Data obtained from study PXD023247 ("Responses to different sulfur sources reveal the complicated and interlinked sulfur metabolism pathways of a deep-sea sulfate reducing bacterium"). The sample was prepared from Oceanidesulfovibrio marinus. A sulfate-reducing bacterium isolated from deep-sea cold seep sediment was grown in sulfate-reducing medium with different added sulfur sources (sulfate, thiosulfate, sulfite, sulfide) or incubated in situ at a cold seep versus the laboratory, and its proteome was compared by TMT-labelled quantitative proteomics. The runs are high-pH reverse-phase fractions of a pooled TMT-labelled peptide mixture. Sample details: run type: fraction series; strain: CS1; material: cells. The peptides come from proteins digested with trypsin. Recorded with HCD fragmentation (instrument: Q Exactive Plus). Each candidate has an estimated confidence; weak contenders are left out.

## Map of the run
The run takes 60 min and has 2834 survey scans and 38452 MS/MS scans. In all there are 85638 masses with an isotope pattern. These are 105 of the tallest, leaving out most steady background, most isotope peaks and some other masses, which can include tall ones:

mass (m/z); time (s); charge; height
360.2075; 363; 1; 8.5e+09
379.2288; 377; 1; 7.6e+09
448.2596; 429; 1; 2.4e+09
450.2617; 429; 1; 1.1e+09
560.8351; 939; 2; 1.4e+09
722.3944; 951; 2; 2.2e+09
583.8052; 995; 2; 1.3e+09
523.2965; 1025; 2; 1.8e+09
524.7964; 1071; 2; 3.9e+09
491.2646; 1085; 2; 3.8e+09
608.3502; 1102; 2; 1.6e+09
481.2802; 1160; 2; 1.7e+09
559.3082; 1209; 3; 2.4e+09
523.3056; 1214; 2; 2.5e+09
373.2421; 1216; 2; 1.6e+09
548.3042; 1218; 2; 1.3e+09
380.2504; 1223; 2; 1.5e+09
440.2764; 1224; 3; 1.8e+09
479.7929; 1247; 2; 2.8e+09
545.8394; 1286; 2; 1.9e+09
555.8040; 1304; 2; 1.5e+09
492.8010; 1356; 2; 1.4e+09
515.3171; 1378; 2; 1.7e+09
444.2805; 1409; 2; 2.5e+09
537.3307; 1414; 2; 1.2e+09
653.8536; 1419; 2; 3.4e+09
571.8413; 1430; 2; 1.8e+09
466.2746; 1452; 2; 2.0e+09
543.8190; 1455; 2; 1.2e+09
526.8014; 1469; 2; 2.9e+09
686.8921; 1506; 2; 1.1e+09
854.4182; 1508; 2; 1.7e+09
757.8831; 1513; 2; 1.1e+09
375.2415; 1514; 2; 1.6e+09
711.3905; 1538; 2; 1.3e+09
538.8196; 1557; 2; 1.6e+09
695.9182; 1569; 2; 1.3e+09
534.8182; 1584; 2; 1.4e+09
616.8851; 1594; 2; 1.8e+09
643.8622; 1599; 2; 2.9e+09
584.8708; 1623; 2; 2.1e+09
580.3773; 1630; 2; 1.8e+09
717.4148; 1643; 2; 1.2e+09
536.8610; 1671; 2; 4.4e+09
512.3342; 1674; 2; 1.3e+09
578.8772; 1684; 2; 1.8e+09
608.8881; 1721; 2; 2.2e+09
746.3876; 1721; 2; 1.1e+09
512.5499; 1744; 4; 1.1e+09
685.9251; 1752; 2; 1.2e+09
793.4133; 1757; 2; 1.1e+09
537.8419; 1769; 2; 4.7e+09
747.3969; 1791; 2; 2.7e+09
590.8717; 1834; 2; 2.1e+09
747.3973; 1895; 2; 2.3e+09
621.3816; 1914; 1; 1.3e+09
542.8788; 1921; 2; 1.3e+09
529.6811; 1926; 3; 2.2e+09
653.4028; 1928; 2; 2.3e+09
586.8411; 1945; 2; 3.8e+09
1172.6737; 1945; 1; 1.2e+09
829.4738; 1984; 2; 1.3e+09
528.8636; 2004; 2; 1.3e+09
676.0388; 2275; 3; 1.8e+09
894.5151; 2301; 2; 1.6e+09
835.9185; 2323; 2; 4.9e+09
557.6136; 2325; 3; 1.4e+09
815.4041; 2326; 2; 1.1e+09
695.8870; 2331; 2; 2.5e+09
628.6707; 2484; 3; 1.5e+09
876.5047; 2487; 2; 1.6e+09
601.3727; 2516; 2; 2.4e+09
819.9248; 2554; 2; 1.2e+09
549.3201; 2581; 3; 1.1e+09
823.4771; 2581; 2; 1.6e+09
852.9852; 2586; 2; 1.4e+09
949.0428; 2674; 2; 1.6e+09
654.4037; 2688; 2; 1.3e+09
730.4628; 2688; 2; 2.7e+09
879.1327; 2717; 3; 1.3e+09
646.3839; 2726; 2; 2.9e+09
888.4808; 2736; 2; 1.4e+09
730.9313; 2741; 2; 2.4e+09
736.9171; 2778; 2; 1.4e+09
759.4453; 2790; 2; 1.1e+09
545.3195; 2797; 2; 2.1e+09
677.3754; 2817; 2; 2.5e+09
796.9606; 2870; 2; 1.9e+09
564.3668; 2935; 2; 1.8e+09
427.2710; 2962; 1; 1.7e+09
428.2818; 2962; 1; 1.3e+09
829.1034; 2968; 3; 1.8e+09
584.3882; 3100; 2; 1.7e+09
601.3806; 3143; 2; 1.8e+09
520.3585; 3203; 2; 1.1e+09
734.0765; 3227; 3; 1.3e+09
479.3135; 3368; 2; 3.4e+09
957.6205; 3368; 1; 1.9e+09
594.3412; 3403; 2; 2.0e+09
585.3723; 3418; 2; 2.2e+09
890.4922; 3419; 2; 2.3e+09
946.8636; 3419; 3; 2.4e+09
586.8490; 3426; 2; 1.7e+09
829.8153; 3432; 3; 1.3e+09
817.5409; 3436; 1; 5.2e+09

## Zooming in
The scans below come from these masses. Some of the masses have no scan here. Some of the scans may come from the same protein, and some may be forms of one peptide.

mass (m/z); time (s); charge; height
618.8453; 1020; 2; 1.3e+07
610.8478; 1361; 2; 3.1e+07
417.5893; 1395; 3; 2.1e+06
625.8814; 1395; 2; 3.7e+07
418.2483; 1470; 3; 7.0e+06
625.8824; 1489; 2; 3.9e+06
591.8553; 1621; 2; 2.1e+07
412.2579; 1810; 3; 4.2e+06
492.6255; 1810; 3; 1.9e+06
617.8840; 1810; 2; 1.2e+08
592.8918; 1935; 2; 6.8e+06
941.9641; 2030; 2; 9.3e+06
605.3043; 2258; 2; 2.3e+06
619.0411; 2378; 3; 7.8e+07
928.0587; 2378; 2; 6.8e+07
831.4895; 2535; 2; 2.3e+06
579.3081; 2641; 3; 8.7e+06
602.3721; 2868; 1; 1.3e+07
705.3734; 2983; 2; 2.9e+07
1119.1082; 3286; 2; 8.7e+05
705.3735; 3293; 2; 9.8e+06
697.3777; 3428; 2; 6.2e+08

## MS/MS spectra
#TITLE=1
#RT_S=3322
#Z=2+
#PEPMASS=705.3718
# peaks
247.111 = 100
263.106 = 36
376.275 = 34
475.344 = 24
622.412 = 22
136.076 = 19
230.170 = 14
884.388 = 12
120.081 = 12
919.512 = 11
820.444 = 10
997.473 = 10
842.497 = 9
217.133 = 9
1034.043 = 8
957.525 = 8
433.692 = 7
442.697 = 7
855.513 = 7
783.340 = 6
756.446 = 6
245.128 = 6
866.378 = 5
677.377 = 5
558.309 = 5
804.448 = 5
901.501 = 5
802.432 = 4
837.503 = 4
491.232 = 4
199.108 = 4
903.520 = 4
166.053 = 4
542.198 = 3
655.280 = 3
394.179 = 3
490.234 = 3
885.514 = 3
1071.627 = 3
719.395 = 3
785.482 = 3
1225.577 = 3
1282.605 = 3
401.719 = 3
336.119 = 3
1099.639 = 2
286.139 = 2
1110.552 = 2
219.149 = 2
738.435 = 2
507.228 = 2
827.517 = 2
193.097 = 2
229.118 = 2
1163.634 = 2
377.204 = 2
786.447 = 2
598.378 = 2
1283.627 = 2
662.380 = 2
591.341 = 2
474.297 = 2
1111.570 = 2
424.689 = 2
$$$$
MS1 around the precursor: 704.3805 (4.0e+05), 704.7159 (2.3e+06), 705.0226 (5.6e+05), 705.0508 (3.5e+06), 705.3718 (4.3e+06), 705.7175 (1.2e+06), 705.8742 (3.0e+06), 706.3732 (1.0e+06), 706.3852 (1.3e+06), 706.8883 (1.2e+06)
Likeliest peptide: (+229.16)-M(+15.99)ITAGTVPFPM - 99%
Protein: Alkyl hydroperoxide reductase C (DQK91_16965, A0A6P1ZCI2)
Fragment ions: {"immonium F": 120.081, "whole tag": 230.170, "y2": 247.111, "b1": 377.204, "y3": 394.179, "y4": 491.232, "b3": 591.341, "b4-CH4SO": 598.378, "b4": 662.380, "b5": 719.395, "b6-CH4SO": 756.446, "b6-H2O": 802.432, "b6": 820.444, "b7-CH4SO": 855.513, "b7-H2O": 901.501, "b7": 919.512, "b9-CH4SO": 1099.639, "b9": 1163.634}

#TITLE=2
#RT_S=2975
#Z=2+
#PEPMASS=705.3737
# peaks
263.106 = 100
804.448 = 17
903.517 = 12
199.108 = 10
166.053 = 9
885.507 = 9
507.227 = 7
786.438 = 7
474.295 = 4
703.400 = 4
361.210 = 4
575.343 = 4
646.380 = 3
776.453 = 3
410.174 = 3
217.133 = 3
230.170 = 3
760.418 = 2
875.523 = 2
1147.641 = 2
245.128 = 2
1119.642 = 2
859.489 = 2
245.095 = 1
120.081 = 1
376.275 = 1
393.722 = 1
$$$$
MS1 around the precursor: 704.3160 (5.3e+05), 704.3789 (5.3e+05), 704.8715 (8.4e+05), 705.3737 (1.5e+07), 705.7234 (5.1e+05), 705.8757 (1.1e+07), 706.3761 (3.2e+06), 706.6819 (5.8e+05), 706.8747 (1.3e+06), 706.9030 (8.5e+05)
Likeliest peptide: (+229.16)-MITAGTVPFPM(+15.99) - 99%
Protein: Alkyl hydroperoxide reductase C (DQK91_16965, A0A6P1ZCI2)
Fragment ions: {"immonium F": 120.081, "y1": 166.053, "y2-CH4SO": 199.108, "internal PF-CO": 217.133, "whole tag": 230.170, "y2-H2O": 245.095, "internal PF": 245.128, "y2": 263.106, "b1": 361.210, "y3": 410.174, "b2": 474.295, "y4": 507.227, "b3": 575.343, "b4": 646.380, "b5": 703.400, "a6": 776.453, "b6-H2O": 786.438, "b6": 804.448, "a7": 875.523, "b7-H2O": 885.507, "b7": 903.517, "a9": 1119.642, "b9": 1147.641}

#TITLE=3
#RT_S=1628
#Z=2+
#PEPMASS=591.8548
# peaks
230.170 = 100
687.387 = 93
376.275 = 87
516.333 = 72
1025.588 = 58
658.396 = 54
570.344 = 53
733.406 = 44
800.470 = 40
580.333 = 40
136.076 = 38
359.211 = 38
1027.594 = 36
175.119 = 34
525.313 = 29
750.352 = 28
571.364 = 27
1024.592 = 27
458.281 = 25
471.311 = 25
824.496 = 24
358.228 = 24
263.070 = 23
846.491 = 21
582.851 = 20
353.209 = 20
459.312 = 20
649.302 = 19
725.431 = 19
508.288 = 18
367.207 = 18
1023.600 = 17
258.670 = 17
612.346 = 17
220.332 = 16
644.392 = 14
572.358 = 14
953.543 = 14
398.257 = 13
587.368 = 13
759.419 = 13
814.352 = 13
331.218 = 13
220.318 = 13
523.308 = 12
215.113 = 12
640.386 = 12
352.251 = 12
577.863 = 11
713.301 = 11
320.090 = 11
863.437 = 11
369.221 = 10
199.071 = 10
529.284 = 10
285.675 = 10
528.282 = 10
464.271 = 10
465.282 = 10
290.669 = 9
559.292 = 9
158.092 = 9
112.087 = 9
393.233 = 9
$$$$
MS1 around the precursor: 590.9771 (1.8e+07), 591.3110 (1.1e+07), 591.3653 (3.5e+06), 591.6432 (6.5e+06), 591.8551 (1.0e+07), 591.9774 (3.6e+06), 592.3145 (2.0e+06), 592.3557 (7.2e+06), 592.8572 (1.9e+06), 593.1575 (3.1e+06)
Likeliest peptide: (+229.16)-EVLSPPVGR - 99%
Protein: Alkyl hydroperoxide reductase C (DQK91_16965, A0A6P1ZCI2)
Fragment ions: {"immonium R-NH3": 112.087, "y1-NH3": 158.092, "y1": 175.119, "y2-NH3": 215.113, "whole tag": 230.170, "a1": 331.218, "b1": 359.211, "b2": 458.281, "y5-NH3": 508.288, "y5": 525.313, "b3": 571.364, "precursor-H2O^2+": 582.851, "y6": 612.346, "b4-H2O": 640.386, "b4": 658.396, "y7": 725.431, "y8": 824.496}

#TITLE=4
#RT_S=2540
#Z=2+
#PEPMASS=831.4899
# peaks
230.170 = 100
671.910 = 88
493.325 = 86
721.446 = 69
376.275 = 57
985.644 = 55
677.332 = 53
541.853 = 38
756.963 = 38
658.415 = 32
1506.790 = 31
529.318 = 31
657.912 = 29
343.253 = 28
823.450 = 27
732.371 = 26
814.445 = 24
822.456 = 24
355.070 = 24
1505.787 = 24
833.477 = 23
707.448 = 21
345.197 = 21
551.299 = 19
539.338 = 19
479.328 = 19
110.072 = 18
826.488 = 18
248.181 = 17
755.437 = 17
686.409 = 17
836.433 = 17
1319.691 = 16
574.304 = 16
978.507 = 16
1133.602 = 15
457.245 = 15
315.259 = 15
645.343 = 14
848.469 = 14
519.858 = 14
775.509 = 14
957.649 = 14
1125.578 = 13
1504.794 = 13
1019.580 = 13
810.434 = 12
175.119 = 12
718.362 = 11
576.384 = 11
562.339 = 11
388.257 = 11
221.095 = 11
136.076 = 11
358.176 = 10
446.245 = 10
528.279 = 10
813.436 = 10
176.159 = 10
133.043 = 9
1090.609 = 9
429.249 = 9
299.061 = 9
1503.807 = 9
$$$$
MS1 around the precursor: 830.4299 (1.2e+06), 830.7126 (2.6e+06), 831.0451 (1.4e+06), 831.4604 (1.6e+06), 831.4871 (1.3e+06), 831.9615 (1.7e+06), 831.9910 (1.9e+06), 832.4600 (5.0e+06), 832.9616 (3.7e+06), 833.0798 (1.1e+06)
Likeliest peptide: none found
Some peaks fit a peptide that may have been co-isolated: (+229.16)-DTQASVFFYK(+229.16) [z=2] - y1 376.275, b2 446.245, y2 539.338, b3 574.304, b4 645.343, y3 686.409, b5 732.371, y4 833.477, b7 978.507, y6 1019.580, y7 1090.609, b8 1125.578

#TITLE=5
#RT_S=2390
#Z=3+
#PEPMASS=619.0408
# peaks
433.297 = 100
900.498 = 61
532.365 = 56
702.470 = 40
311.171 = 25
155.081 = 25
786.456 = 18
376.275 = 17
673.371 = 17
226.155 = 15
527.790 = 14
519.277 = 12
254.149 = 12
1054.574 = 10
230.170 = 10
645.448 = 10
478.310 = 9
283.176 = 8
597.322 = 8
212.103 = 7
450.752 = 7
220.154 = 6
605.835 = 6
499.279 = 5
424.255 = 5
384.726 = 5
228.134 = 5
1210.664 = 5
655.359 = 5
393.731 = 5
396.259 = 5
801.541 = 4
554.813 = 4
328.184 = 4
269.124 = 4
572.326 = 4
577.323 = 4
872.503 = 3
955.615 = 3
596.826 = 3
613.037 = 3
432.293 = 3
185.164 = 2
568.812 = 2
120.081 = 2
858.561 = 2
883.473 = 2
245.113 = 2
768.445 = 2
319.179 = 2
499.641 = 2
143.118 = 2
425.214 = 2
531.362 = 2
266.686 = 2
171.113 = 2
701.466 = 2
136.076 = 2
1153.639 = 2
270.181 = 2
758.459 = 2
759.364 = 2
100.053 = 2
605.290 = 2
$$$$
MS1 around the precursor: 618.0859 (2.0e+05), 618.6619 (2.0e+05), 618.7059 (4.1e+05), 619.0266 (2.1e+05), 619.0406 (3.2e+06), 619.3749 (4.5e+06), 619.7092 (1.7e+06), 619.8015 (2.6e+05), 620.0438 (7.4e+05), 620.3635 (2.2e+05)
Likeliest peptide: (+229.16)-PGSTTLNPGVGLVGK(+229.16) - 99%
Protein: Alkyl hydroperoxide reductase C (DQK91_16965, A0A6P1ZCI2)
Fragment ions: {"internal GL-CO": 143.118, "internal PG": 155.081, "internal GL": 171.113, "internal NP": 212.103, "internal LN": 228.134, "whole tag": 230.170, "internal PGV": 254.149, "y3^2+": 266.686, "internal NPG": 269.124, "internal VGL": 270.181, "internal PGVG": 311.171, "y1": 376.275, "internal PGVGL": 424.255, "y2": 433.297, "y8^2+": 478.310, "y3": 532.365, "b4": 572.326, "precursor-H2O^3+": 613.037, "y4": 645.448, "b5-H2O": 655.359, "b5": 673.371, "y5": 702.470, "a6": 758.459, "b6-H2O": 768.445, "b6": 786.456, "y6": 801.541, "y7": 858.561, "a7": 872.503, "b7-NH3": 883.473, "b7": 900.498, "y8": 955.615, "b9": 1054.574, "b10": 1153.639, "b11": 1210.664}

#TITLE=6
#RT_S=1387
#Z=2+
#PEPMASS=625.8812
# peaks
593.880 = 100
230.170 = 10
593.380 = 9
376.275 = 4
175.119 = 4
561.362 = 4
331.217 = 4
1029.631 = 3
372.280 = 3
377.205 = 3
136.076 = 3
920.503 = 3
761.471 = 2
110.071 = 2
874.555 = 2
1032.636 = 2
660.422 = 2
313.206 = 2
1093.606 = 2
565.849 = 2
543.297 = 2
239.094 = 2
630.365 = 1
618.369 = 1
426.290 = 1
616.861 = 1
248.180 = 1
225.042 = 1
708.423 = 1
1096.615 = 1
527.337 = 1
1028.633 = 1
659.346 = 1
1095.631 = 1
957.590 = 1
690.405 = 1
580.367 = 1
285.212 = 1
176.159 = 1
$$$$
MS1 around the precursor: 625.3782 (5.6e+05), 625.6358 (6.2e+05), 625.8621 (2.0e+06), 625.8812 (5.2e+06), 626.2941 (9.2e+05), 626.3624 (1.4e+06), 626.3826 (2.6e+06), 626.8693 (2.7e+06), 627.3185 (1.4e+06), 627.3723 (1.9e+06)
Likeliest peptide: (+229.16)-M(+15.99)ITVGQK(+229.16) - 90%
Protein: Alkyl hydroperoxide reductase C (DQK91_16965, A0A6P1ZCI2)
Fragment ions: {"whole tag": 230.170, "y1": 376.275, "b1": 377.205, "b2-CH4SO": 426.290, "b3-CH4SO": 527.337, "precursor-CH4SO^2+": 593.880, "y4": 660.422, "b4": 690.405, "y5": 761.471, "y6": 874.555}

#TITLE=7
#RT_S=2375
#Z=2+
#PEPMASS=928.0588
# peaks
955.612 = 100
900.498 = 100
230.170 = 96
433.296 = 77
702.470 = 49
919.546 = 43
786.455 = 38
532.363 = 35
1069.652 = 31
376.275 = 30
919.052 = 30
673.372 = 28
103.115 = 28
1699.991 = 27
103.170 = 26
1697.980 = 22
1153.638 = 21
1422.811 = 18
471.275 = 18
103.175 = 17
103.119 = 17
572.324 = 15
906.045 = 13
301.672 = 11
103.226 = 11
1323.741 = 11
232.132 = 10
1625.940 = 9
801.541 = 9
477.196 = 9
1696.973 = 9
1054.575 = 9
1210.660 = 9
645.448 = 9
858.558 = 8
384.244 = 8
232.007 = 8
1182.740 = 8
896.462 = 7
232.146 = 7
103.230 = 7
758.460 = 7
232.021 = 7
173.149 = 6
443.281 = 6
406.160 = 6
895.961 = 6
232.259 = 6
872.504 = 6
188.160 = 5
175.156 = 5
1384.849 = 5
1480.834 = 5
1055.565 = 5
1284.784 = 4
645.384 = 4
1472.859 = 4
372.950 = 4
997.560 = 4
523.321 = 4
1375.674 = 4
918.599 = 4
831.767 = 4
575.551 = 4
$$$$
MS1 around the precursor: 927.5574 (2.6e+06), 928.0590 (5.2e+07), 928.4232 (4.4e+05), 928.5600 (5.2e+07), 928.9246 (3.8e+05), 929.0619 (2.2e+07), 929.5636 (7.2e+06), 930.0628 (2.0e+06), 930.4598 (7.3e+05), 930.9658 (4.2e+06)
The same neutral mass as scan 5, at another charge and at about the same time. The peaks in common include scan 5's y1, y2, y3, y4, y5, y6, y7 and y8.
Likeliest peptide: (+229.16)-PGSTTLNPGVGLVGK(+229.16) - 99%
Protein: Alkyl hydroperoxide reductase C (DQK91_16965, A0A6P1ZCI2)
Fragment ions: {"whole tag": 230.170, "y1": 376.275, "b2": 384.244, "y2": 433.296, "a3": 443.281, "b3": 471.275, "internal PGVGLV": 523.321, "y3": 532.363, "b4": 572.324, "y4": 645.448, "b5": 673.372, "y5": 702.470, "a6": 758.460, "b6": 786.455, "y6": 801.541, "y7": 858.558, "a7": 872.504, "b7": 900.498, "precursor-H2O^2+": 919.052, "precursor-NH3^2+": 919.546, "y8": 955.612, "b9": 1054.575, "y9": 1069.652, "b10": 1153.638, "y10": 1182.740, "b11": 1210.660, "b12": 1323.741, "b13": 1422.811}

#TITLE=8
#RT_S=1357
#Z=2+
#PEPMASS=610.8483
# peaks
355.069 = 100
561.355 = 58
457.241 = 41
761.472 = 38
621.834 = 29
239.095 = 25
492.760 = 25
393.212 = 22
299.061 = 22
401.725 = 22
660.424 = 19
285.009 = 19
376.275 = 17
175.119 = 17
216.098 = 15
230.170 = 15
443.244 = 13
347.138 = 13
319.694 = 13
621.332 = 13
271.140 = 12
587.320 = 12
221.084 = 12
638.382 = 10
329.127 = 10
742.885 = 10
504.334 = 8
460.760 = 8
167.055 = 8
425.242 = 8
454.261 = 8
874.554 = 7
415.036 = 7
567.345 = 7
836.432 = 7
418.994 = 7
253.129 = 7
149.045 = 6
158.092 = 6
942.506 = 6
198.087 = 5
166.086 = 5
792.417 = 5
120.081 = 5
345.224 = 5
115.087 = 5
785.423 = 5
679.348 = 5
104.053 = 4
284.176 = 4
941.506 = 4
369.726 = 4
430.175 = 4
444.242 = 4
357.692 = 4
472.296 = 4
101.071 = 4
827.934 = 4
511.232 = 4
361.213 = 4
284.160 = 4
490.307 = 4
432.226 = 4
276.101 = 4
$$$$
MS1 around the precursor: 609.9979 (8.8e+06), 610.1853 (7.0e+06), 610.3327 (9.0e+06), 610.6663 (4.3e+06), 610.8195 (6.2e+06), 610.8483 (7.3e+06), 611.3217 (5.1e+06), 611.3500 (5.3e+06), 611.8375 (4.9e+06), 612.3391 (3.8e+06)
Against scan 6, the neutral mass is about 30.07 Da lighter. Shared peaks include scan 6's y1, y4, y5 and y6. Shifted by that mass: scan 6's b1 to 347.138 (b4 here).
Likeliest peptide: GGTMITVGQK(+229.16) - 99%
Protein: Alkyl hydroperoxide reductase C (DQK91_16965, A0A6P1ZCI2)
Fragment ions: {"immonium Q": 101.071, "immonium M": 104.053, "b3-H2O": 198.087, "b3": 216.098, "whole tag": 230.170, "b4-H2O": 329.127, "b4": 347.138, "y1": 376.275, "y2": 504.334, "y3": 561.355, "y4": 660.424, "y5": 761.472, "y6": 874.554}

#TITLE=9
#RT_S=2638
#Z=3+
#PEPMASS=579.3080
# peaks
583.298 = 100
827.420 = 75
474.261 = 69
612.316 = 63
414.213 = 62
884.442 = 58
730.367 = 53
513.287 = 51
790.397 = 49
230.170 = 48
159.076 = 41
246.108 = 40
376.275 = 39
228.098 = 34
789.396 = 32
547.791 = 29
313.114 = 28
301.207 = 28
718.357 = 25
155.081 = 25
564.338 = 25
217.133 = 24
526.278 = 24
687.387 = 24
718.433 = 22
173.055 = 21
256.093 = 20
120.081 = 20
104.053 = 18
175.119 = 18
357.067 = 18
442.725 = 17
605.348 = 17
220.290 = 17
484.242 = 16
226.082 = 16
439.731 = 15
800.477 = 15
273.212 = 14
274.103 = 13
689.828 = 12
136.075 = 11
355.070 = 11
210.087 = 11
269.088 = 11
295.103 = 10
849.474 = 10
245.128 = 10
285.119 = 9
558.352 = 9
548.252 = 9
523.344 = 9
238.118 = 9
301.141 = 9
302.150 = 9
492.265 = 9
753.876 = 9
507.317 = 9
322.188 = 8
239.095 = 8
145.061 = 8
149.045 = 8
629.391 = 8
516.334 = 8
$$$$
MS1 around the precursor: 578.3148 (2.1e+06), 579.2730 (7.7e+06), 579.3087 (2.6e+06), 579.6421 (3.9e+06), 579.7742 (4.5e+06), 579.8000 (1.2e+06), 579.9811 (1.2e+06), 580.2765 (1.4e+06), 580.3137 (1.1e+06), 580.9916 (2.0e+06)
Likeliest peptide: no reliable match

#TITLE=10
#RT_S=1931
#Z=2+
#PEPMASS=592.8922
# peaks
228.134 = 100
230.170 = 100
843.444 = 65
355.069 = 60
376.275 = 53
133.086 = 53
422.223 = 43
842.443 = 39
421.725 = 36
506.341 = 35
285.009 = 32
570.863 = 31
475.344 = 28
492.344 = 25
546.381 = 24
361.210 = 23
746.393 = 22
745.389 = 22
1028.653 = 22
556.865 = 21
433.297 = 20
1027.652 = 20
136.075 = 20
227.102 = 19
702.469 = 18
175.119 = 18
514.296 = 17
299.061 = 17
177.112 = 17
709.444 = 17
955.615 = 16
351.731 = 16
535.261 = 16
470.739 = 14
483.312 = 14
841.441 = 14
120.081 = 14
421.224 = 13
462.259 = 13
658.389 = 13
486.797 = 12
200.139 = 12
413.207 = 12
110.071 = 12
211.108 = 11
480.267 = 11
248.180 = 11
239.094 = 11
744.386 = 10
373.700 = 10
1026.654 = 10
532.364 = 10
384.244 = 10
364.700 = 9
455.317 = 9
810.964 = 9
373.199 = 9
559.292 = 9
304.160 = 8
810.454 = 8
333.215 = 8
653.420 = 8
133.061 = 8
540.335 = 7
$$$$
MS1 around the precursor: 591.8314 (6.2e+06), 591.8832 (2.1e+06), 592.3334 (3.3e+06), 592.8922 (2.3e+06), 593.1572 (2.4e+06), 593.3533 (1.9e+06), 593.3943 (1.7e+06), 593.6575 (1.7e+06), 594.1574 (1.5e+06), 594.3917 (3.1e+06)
Compared with scan 5, the neutral mass is about 670.33 Da lighter. Recurring here: scan 5's y1, y2, y3 and y5. Shifted by that mass: scan 5's b9 to 384.244 (b2 here), b10 to 483.312 (b3 here), b11 to 540.335 (b4 here).
Likeliest peptide: (+229.16)-PGVGLVGK(+229.16) - 85%
Protein: Alkyl hydroperoxide reductase C (DQK91_16965, A0A6P1ZCI2)
Fragment ions: {"whole tag": 230.170, "y1": 376.275, "b2": 384.244, "y2": 433.297, "a3": 455.317, "b3": 483.312, "y3": 532.364, "b4": 540.335, "b5": 653.420, "y5": 702.469}

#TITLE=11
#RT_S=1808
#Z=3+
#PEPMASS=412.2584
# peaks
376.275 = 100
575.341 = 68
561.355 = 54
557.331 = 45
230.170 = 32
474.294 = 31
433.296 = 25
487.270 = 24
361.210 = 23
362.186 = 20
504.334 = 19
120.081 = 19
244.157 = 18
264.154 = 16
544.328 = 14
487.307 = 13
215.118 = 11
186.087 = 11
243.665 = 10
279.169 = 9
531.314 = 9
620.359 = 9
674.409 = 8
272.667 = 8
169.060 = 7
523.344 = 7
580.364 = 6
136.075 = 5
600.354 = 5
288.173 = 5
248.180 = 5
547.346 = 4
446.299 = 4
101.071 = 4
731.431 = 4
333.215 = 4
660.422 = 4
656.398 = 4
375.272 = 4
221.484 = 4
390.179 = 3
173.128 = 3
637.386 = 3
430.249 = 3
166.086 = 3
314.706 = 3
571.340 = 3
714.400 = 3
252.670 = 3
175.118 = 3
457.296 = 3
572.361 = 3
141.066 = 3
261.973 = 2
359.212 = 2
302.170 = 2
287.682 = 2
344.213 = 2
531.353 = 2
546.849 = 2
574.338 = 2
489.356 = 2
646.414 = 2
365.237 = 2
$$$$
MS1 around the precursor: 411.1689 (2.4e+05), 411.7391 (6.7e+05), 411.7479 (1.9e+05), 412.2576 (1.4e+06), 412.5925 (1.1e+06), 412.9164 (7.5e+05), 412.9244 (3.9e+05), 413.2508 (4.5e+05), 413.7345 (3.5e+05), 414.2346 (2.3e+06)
Compared with scan 8, this peptide measures about 14.07 Da heavier. Shared peaks include that scan's y1, y2, y3 and y4. Moved by the same mass: scan 8's b4 to 361.210 (b1 here).
Likeliest peptide: (+229.16)-MITVGQK(+229.16) - 99%
Protein: Alkyl hydroperoxide reductase C (DQK91_16965, A0A6P1ZCI2)
Fragment ions: {"immonium Q": 101.071, "internal GQ": 186.087, "whole tag": 230.170, "y2-NH3^2+": 244.157, "y2^2+": 252.670, "y3-NH3^2+": 272.667, "a1": 333.215, "b1": 361.210, "y1": 376.275, "a2": 446.299, "b2": 474.294, "y2-NH3": 487.307, "y2": 504.334, "y3-NH3": 544.328, "a3": 547.346, "b3-H2O": 557.331, "y3": 561.355, "b3": 575.341, "a4": 646.414, "b4-H2O": 656.398, "y4": 660.422, "b4": 674.409, "b5": 731.431}

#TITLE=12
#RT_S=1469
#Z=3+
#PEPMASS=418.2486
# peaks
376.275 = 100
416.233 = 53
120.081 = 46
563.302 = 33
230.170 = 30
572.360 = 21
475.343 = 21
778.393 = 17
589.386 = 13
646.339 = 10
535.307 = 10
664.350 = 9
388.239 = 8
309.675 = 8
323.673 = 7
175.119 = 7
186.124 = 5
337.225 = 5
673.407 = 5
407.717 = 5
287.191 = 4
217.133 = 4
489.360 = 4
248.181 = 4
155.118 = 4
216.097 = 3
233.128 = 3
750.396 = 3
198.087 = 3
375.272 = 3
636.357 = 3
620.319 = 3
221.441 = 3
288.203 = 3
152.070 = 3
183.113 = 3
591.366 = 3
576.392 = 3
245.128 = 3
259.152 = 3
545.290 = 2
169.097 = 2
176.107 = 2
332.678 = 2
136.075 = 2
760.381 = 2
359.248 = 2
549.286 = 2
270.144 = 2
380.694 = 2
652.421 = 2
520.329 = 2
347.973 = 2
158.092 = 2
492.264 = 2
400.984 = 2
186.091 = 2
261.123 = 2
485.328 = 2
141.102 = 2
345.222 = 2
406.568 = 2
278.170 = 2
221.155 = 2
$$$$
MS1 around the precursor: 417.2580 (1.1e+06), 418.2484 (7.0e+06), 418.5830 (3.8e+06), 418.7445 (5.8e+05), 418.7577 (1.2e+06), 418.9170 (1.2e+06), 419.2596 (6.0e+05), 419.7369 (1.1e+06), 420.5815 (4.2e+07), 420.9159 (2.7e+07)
Likeliest peptide: (+229.16)-GEFTNVK(+229.16) - 99%
Protein: Alkyl hydroperoxide reductase C (DQK91_16965, A0A6P1ZCI2)
Fragment ions: {"immonium F": 120.081, "internal TN-H2O": 198.087, "internal TN": 216.097, "whole tag": 230.170, "b1": 287.191, "y1-NH3": 359.248, "y1": 376.275, "a2": 388.239, "b2": 416.233, "y2": 475.343, "a3": 535.307, "b3-H2O": 545.290, "b3": 563.302, "y3-NH3": 572.360, "y3": 589.386, "a4": 636.357, "b4-H2O": 646.339, "b4": 664.350, "y4-NH3": 673.407, "a5": 750.396, "b5-H2O": 760.381, "b5": 778.393}

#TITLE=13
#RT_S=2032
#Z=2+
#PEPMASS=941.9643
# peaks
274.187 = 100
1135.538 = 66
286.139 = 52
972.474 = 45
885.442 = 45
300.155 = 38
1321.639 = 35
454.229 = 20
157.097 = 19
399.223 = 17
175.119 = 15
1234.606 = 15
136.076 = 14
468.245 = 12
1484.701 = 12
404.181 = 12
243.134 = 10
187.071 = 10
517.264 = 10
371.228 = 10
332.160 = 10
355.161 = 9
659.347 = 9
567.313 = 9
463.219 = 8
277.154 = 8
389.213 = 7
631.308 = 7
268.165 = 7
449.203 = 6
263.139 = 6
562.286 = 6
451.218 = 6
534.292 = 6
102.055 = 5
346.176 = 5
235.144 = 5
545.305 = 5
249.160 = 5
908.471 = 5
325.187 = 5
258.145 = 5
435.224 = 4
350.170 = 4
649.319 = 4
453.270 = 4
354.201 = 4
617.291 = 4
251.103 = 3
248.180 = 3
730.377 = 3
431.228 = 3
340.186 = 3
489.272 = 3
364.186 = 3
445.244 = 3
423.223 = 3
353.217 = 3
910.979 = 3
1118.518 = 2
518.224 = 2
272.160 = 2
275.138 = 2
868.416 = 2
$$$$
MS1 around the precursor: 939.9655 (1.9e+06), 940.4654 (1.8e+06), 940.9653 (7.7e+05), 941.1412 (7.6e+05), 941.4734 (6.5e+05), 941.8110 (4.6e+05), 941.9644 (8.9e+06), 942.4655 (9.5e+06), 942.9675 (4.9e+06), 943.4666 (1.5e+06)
Likeliest peptide: VGELYSVYSPENGVDVR - 99%
Protein: Alkyl hydroperoxide reductase C (DQK91_16965, A0A6P1ZCI2)
Fragment ions: {"immonium E": 102.055, "immonium Y": 136.076, "b2": 157.097, "y1": 175.119, "internal GE": 187.071, "internal VY-CO": 235.144, "internal EL": 243.134, "internal LY-CO": 249.160, "internal YS": 251.103, "a3": 258.145, "internal VY": 263.139, "y2": 274.187, "internal LY": 277.154, "b3": 286.139, "internal GEL": 300.155, "internal YSV-H2O": 332.160, "internal LYS-H2O": 346.176, "internal YSV": 350.170, "internal LYS": 364.186, "a4": 371.228, "y3": 389.213, "b4": 399.223, "internal GELY": 463.219, "a5": 534.292, "y5": 545.305, "b5": 562.286, "b6-H2O": 631.308, "b6": 649.319, "y6": 659.347, "b7-H2O": 730.377, "y8-NH3": 868.416, "y8": 885.442, "y9": 972.474, "y10-NH3": 1118.518, "y10": 1135.538, "y11": 1234.606, "y12": 1321.639, "y13": 1484.701}

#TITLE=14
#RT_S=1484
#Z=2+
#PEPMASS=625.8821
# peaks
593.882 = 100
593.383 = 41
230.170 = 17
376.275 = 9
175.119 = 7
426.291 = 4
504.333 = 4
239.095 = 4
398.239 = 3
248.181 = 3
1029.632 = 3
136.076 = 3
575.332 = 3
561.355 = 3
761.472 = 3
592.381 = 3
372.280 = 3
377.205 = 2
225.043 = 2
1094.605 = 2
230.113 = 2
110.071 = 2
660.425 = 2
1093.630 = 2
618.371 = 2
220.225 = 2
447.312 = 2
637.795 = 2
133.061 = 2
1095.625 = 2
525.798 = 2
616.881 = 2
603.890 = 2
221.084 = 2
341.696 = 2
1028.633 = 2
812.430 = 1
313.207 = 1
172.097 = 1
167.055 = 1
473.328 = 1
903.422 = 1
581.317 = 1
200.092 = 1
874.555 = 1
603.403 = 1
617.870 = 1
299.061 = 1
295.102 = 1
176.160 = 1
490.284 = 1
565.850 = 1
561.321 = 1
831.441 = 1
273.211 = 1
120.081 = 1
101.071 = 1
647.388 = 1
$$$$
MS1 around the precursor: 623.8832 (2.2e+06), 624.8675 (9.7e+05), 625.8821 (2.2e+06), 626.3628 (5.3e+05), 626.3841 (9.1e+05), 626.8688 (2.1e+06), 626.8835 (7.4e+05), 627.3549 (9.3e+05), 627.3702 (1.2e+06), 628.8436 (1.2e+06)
Same precursor as scan 6, but 2 min later. Shared peaks include scan 6's b1, y1, y4, y5 and y6.
Likeliest peptide: (+229.16)-M(+15.99)ITVGQK(+229.16) - 90%
Protein: Alkyl hydroperoxide reductase C (DQK91_16965, A0A6P1ZCI2)
Fragment ions: {"immonium Q": 101.071, "whole tag": 230.170, "y1": 376.275, "b1": 377.205, "b2-CH4SO": 426.291, "y2": 504.333, "y3": 561.355, "precursor-CH4SO^2+": 593.882, "y4": 660.425, "y5": 761.472, "y6": 874.555}

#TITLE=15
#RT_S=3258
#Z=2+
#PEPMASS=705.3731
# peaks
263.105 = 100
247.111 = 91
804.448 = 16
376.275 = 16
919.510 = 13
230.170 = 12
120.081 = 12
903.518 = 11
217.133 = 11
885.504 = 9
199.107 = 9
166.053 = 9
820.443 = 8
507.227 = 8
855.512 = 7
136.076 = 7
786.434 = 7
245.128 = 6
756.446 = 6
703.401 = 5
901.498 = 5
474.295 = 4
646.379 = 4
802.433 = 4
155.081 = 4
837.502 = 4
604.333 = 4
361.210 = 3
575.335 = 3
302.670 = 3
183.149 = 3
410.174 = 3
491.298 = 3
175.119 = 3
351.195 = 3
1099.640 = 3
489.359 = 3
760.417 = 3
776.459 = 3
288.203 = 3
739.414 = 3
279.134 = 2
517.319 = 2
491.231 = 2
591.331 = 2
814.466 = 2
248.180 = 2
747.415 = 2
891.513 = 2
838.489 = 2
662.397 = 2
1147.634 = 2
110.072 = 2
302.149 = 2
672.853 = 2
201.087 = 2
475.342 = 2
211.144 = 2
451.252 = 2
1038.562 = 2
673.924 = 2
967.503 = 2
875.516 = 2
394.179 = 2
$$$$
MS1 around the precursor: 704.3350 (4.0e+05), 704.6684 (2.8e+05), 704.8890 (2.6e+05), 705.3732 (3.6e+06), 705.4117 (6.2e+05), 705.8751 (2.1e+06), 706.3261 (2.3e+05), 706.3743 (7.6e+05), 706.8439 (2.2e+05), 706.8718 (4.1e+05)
The same precursor as scan 2, but 5 min later. Shared peaks include scan 2's b5, b6, b7, b9, y1, y2, y3 and y4.
Likeliest peptide: (+229.16)-MITAGTVPFPM(+15.99) - 99%
Protein: Alkyl hydroperoxide reductase C (DQK91_16965, A0A6P1ZCI2)
Fragment ions: {"immonium F": 120.081, "y1": 166.053, "y2-CH4SO": 199.107, "internal PF-CO": 217.133, "whole tag": 230.170, "internal PF": 245.128, "y2": 263.105, "b1": 361.210, "y3": 410.174, "b2": 474.295, "y4": 507.227, "b4": 646.379, "b5": 703.401, "b6-H2O": 786.434, "b6": 804.448, "a7": 875.516, "b7-H2O": 885.504, "b7": 903.518, "b9": 1147.634}

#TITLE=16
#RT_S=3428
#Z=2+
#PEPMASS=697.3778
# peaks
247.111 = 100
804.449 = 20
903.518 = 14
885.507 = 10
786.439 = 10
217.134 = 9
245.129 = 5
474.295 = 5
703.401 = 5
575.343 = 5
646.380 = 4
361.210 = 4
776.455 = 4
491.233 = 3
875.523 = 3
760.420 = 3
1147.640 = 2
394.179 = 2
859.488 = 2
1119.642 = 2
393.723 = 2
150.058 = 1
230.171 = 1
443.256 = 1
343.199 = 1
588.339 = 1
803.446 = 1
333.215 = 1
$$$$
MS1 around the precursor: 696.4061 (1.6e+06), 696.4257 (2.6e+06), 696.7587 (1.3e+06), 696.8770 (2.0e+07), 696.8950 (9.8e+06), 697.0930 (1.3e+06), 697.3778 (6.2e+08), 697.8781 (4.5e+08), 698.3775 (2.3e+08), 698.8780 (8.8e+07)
Relative to scan 1, this peptide measures about 15.99 Da lighter. Recurring here: scan 1's y2, y3 and y4. Moved by the same mass: that scan's b1 to 361.210, b3 to 575.343, b4 to 646.380, b5 to 703.401, b6 to 804.449.
Likeliest peptide: (+229.16)-MITAGTVPFPM - 99%
Protein: Alkyl hydroperoxide reductase C (DQK91_16965, A0A6P1ZCI2)
Fragment ions: {"y1": 150.058, "internal PF-CO": 217.134, "whole tag": 230.171, "internal PF": 245.129, "y2": 247.111, "a1": 333.215, "internal ITAG": 343.199, "b1": 361.210, "y3": 394.179, "b2": 474.295, "y4": 491.233, "b3": 575.343, "b4": 646.380, "b5": 703.401, "a6": 776.455, "b6-H2O": 786.439, "b6": 804.449, "a7": 875.523, "b7-H2O": 885.507, "b7": 903.518, "a9": 1119.642, "b9": 1147.640}

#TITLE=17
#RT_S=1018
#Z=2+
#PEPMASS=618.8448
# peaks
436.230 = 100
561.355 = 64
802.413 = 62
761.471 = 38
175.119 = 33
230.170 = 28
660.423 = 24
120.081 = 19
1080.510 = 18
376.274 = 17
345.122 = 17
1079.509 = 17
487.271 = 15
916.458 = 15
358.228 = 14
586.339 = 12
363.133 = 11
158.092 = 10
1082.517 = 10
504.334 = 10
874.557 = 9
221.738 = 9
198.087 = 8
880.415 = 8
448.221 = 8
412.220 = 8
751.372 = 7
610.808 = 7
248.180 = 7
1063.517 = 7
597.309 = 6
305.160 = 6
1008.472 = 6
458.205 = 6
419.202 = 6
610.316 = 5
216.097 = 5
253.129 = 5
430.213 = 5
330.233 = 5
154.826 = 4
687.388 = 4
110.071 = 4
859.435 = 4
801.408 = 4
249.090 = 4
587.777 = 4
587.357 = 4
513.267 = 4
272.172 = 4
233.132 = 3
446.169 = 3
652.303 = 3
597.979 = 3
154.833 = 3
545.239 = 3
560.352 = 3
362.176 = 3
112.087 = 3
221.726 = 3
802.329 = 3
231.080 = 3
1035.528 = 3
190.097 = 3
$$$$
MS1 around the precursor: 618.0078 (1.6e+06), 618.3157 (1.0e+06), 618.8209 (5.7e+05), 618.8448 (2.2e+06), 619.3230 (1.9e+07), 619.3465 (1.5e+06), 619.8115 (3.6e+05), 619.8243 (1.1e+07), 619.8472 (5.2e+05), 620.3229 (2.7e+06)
Relative to scan 6, the neutral mass is about 14.07 Da lighter. Shared peaks include that scan's y1, y4, y5 and y6. Shifted by that mass: that scan's b1 to 363.133 (b4 here).
Likeliest peptide: GGTM(+15.99)ITVGQK(+229.16) - 99%
Protein: Alkyl hydroperoxide reductase C (DQK91_16965, A0A6P1ZCI2)
Fragment ions: {"b3-H2O": 198.087, "b3": 216.097, "whole tag": 230.170, "b4-H2O": 345.122, "internal TM(+15.99)I": 362.176, "b4": 363.133, "y1": 376.274, "b5-CH4SO": 412.220, "b5-H2O": 458.205, "y2": 504.334, "b6-CH4SO": 513.267, "y3": 561.355, "y4": 660.423, "y5": 761.471, "y6": 874.557}

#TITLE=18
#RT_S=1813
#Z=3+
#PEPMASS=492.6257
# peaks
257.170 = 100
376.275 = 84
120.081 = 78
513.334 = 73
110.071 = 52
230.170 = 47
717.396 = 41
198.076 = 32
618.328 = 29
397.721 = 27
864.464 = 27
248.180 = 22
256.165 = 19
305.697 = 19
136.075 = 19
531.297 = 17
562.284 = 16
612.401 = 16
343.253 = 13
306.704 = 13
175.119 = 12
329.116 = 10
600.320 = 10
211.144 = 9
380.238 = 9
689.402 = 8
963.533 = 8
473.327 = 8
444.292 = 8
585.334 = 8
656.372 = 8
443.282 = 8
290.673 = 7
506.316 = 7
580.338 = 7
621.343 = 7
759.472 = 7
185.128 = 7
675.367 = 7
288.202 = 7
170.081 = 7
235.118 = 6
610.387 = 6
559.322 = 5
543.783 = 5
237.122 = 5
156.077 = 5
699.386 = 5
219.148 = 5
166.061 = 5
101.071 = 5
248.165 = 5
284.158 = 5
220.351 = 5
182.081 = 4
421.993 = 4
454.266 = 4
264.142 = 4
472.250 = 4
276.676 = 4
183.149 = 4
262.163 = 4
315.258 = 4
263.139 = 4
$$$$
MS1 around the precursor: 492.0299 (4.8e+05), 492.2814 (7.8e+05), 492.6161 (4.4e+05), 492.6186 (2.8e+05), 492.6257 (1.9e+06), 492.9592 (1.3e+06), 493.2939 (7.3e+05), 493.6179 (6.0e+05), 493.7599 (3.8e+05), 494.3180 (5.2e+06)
Likeliest peptide: (+229.16)-SVDSVFVHK(+229.16) - 99%
Protein: Alkyl hydroperoxide reductase C (DQK91_16965, A0A6P1ZCI2)
Fragment ions: {"immonium H": 110.071, "immonium F": 120.081, "whole tag": 230.170, "y2^2+": 257.170, "y3^2+": 306.704, "y1": 376.275, "y4^2+": 380.238, "y2": 513.334, "b3": 531.297, "y8^2+": 580.338, "b4-H2O": 600.320, "y3": 612.401, "b4": 618.328, "a5": 689.402, "b5-H2O": 699.386, "b5": 717.396, "y4": 759.472, "b6": 864.464, "b7": 963.533}

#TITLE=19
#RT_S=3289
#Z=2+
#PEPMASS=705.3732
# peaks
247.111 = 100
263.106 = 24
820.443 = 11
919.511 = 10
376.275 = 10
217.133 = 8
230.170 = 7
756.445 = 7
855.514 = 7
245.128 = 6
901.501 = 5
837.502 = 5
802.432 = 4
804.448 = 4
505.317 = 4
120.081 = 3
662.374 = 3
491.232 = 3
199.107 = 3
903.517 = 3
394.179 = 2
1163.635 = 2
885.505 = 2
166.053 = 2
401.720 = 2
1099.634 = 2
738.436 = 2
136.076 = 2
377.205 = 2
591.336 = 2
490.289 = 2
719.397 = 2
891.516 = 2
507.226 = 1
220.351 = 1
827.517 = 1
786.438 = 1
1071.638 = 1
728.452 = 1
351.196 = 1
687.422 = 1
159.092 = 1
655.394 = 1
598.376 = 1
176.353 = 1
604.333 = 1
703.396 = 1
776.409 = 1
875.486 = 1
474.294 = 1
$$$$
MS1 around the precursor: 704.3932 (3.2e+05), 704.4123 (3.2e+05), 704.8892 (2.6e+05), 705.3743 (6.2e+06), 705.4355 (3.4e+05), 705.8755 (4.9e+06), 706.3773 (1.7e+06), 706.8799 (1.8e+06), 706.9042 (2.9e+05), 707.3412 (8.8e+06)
The same precursor as scan 1. Shared peaks include scan 1's b4, b5, b6, b7, b9, y2, y3 and y4.
Likeliest peptide: (+229.16)-M(+15.99)ITAGTVPFPM - 99%
Protein: Alkyl hydroperoxide reductase C (DQK91_16965, A0A6P1ZCI2)
Fragment ions: {"immonium F": 120.081, "internal PF-CO": 217.133, "whole tag": 230.170, "internal PF": 245.128, "y2": 247.111, "b1": 377.205, "y3": 394.179, "b2": 490.289, "y4": 491.232, "b3": 591.336, "b4-CH4SO": 598.376, "b5-CH4SO": 655.394, "b4": 662.374, "b5": 719.397, "b6-CH4SO": 756.445, "b6-H2O": 802.432, "b6": 820.443, "b7-CH4SO": 855.514, "a7": 891.516, "b7-H2O": 901.501, "b7": 919.511, "b9-CH4SO": 1099.634, "b9": 1163.635}

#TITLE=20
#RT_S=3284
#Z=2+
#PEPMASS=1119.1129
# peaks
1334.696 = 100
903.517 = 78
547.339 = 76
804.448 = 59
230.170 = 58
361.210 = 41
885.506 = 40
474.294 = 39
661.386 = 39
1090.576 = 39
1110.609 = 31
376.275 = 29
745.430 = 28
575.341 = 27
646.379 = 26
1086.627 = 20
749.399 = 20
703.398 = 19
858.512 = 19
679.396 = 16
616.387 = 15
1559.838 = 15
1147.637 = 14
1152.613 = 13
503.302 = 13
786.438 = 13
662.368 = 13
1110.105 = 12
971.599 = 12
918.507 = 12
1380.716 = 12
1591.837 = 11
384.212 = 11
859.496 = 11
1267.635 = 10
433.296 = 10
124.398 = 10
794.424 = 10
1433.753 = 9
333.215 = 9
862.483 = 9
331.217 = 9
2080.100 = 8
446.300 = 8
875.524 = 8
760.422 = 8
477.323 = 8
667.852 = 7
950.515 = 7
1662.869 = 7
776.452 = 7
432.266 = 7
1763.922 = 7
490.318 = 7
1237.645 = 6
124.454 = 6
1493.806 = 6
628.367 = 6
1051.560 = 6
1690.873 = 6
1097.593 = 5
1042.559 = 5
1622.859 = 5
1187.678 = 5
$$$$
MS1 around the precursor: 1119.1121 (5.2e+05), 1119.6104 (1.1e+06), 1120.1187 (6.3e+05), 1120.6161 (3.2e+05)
Relative to scan 16, the neutral mass is about 843.47 Da heavier. Shared peaks include scan 16's b1, b2, b3, b4, b5, b6, b7 and b9. Moved by the same mass: that scan's y2 to 1090.576 (y9 here), y3 to 1237.645 (y10 here), y4 to 1334.696 (y11 here).
Likeliest peptide: (+229.16)-MITAGTVPFPMLSDGGGK(+229.16) - 99%
Protein: Alkyl hydroperoxide reductase C (DQK91_16965, A0A6P1ZCI2)
Fragment ions: {"whole tag": 230.170, "a1": 333.215, "b1": 361.210, "y1": 376.275, "y2": 433.296, "a2": 446.300, "b2": 474.294, "y3": 490.318, "y4": 547.339, "b3": 575.341, "b4-H2O": 628.367, "b4": 646.379, "y5": 662.368, "y11^2+": 667.852, "b5": 703.398, "y6": 749.399, "a6": 776.452, "b6-H2O": 786.438, "b6": 804.448, "y7": 862.483, "a7": 875.524, "b7-H2O": 885.506, "b7": 903.517, "y9": 1090.576, "precursor-H2O^2+": 1110.105, "precursor-H2O^2+ iso1": 1110.609, "b9": 1147.637, "y10": 1237.645, "y11": 1334.696, "y12": 1433.753, "y14": 1591.837, "y15": 1662.869, "b14": 1690.873, "y16": 1763.922}

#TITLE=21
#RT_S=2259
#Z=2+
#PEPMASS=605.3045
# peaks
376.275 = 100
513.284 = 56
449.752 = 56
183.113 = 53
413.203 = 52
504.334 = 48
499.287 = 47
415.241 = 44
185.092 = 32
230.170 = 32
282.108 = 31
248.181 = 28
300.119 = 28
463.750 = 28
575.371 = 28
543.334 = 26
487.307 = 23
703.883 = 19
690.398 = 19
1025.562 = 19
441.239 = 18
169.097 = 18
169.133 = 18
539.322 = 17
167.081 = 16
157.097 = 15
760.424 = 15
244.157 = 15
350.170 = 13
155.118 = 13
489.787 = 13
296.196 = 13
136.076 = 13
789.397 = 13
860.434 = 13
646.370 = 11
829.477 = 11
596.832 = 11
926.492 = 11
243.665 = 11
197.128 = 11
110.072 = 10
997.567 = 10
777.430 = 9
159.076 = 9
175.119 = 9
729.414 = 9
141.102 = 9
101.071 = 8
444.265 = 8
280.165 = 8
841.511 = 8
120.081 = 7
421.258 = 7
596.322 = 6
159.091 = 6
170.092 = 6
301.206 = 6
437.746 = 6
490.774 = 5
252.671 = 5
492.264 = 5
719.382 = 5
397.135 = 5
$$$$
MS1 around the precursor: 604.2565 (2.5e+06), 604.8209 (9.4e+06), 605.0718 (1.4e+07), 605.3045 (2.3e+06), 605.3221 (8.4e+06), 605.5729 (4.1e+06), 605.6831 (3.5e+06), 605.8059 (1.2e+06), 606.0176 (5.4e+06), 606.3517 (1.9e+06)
Likeliest peptide: (+229.16)-APDFEAPAY - 35%
Protein: Alkyl hydroperoxide reductase C (DQK91_16965, A0A6P1ZCI2), if the peptide is right
Fragment ions: {"immonium F": 120.081, "immonium Y": 136.076, "whole tag": 230.170, "b1": 301.206, "y3": 350.170, "b3": 513.284, "b5": 789.397, "b6": 860.434}

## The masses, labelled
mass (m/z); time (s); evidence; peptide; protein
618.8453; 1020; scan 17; GGTM(+15.99)ITVGQK(+229.16); Alkyl hydroperoxide reductase C (A0A6P1ZCI2)
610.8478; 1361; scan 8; GGTMITVGQK(+229.16); Alkyl hydroperoxide reductase C (A0A6P1ZCI2)
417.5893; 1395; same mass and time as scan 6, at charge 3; (+229.16)-M(+15.99)ITVGQK(+229.16); Alkyl hydroperoxide reductase C (A0A6P1ZCI2)
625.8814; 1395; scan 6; (+229.16)-M(+15.99)ITVGQK(+229.16); Alkyl hydroperoxide reductase C (A0A6P1ZCI2)
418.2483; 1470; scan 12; (+229.16)-GEFTNVK(+229.16); Alkyl hydroperoxide reductase C (A0A6P1ZCI2)
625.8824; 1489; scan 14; (+229.16)-M(+15.99)ITVGQK(+229.16); Alkyl hydroperoxide reductase C (A0A6P1ZCI2)
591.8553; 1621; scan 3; (+229.16)-EVLSPPVGR; Alkyl hydroperoxide reductase C (A0A6P1ZCI2)
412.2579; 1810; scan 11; (+229.16)-MITVGQK(+229.16); Alkyl hydroperoxide reductase C (A0A6P1ZCI2)
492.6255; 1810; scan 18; (+229.16)-SVDSVFVHK(+229.16); Alkyl hydroperoxide reductase C (A0A6P1ZCI2)
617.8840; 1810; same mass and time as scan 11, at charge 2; (+229.16)-MITVGQK(+229.16); Alkyl hydroperoxide reductase C (A0A6P1ZCI2)
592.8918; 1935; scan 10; (+229.16)-PGVGLVGK(+229.16); Alkyl hydroperoxide reductase C (A0A6P1ZCI2)
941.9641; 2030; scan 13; VGELYSVYSPENGVDVR; Alkyl hydroperoxide reductase C (A0A6P1ZCI2)
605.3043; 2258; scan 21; (+229.16)-APDFEAPAY (only a guess); Alkyl hydroperoxide reductase C (A0A6P1ZCI2), if the peptide is right
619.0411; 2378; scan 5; (+229.16)-PGSTTLNPGVGLVGK(+229.16); Alkyl hydroperoxide reductase C (A0A6P1ZCI2)
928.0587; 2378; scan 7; (+229.16)-PGSTTLNPGVGLVGK(+229.16); Alkyl hydroperoxide reductase C (A0A6P1ZCI2)
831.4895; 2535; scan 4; unlabelled; -
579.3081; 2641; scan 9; unlabelled; -
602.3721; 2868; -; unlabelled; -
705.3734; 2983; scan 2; (+229.16)-MITAGTVPFPM(+15.99); Alkyl hydroperoxide reductase C (A0A6P1ZCI2)
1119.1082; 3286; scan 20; (+229.16)-MITAGTVPFPMLSDGGGK(+229.16); Alkyl hydroperoxide reductase C (A0A6P1ZCI2)
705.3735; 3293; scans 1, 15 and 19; (+229.16)-M(+15.99)ITAGTVPFPM; Alkyl hydroperoxide reductase C (A0A6P1ZCI2)
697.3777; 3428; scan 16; (+229.16)-MITAGTVPFPM; Alkyl hydroperoxide reductase C (A0A6P1ZCI2)

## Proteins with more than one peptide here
- Scans 1, 2, 3, 5, 6, 7, 8, 10, 11, 12, 13, 14, 15, 16, 17, 18, 19 and 20: 10 peptides of Alkyl hydroperoxide reductase C (DQK91_16965, A0A6P1ZCI2). These scans cover residues 36-45, 57-63, 110-118, 128-162, 177-185 and 215-229 of its 241 residues. Scan 21 may belong here too.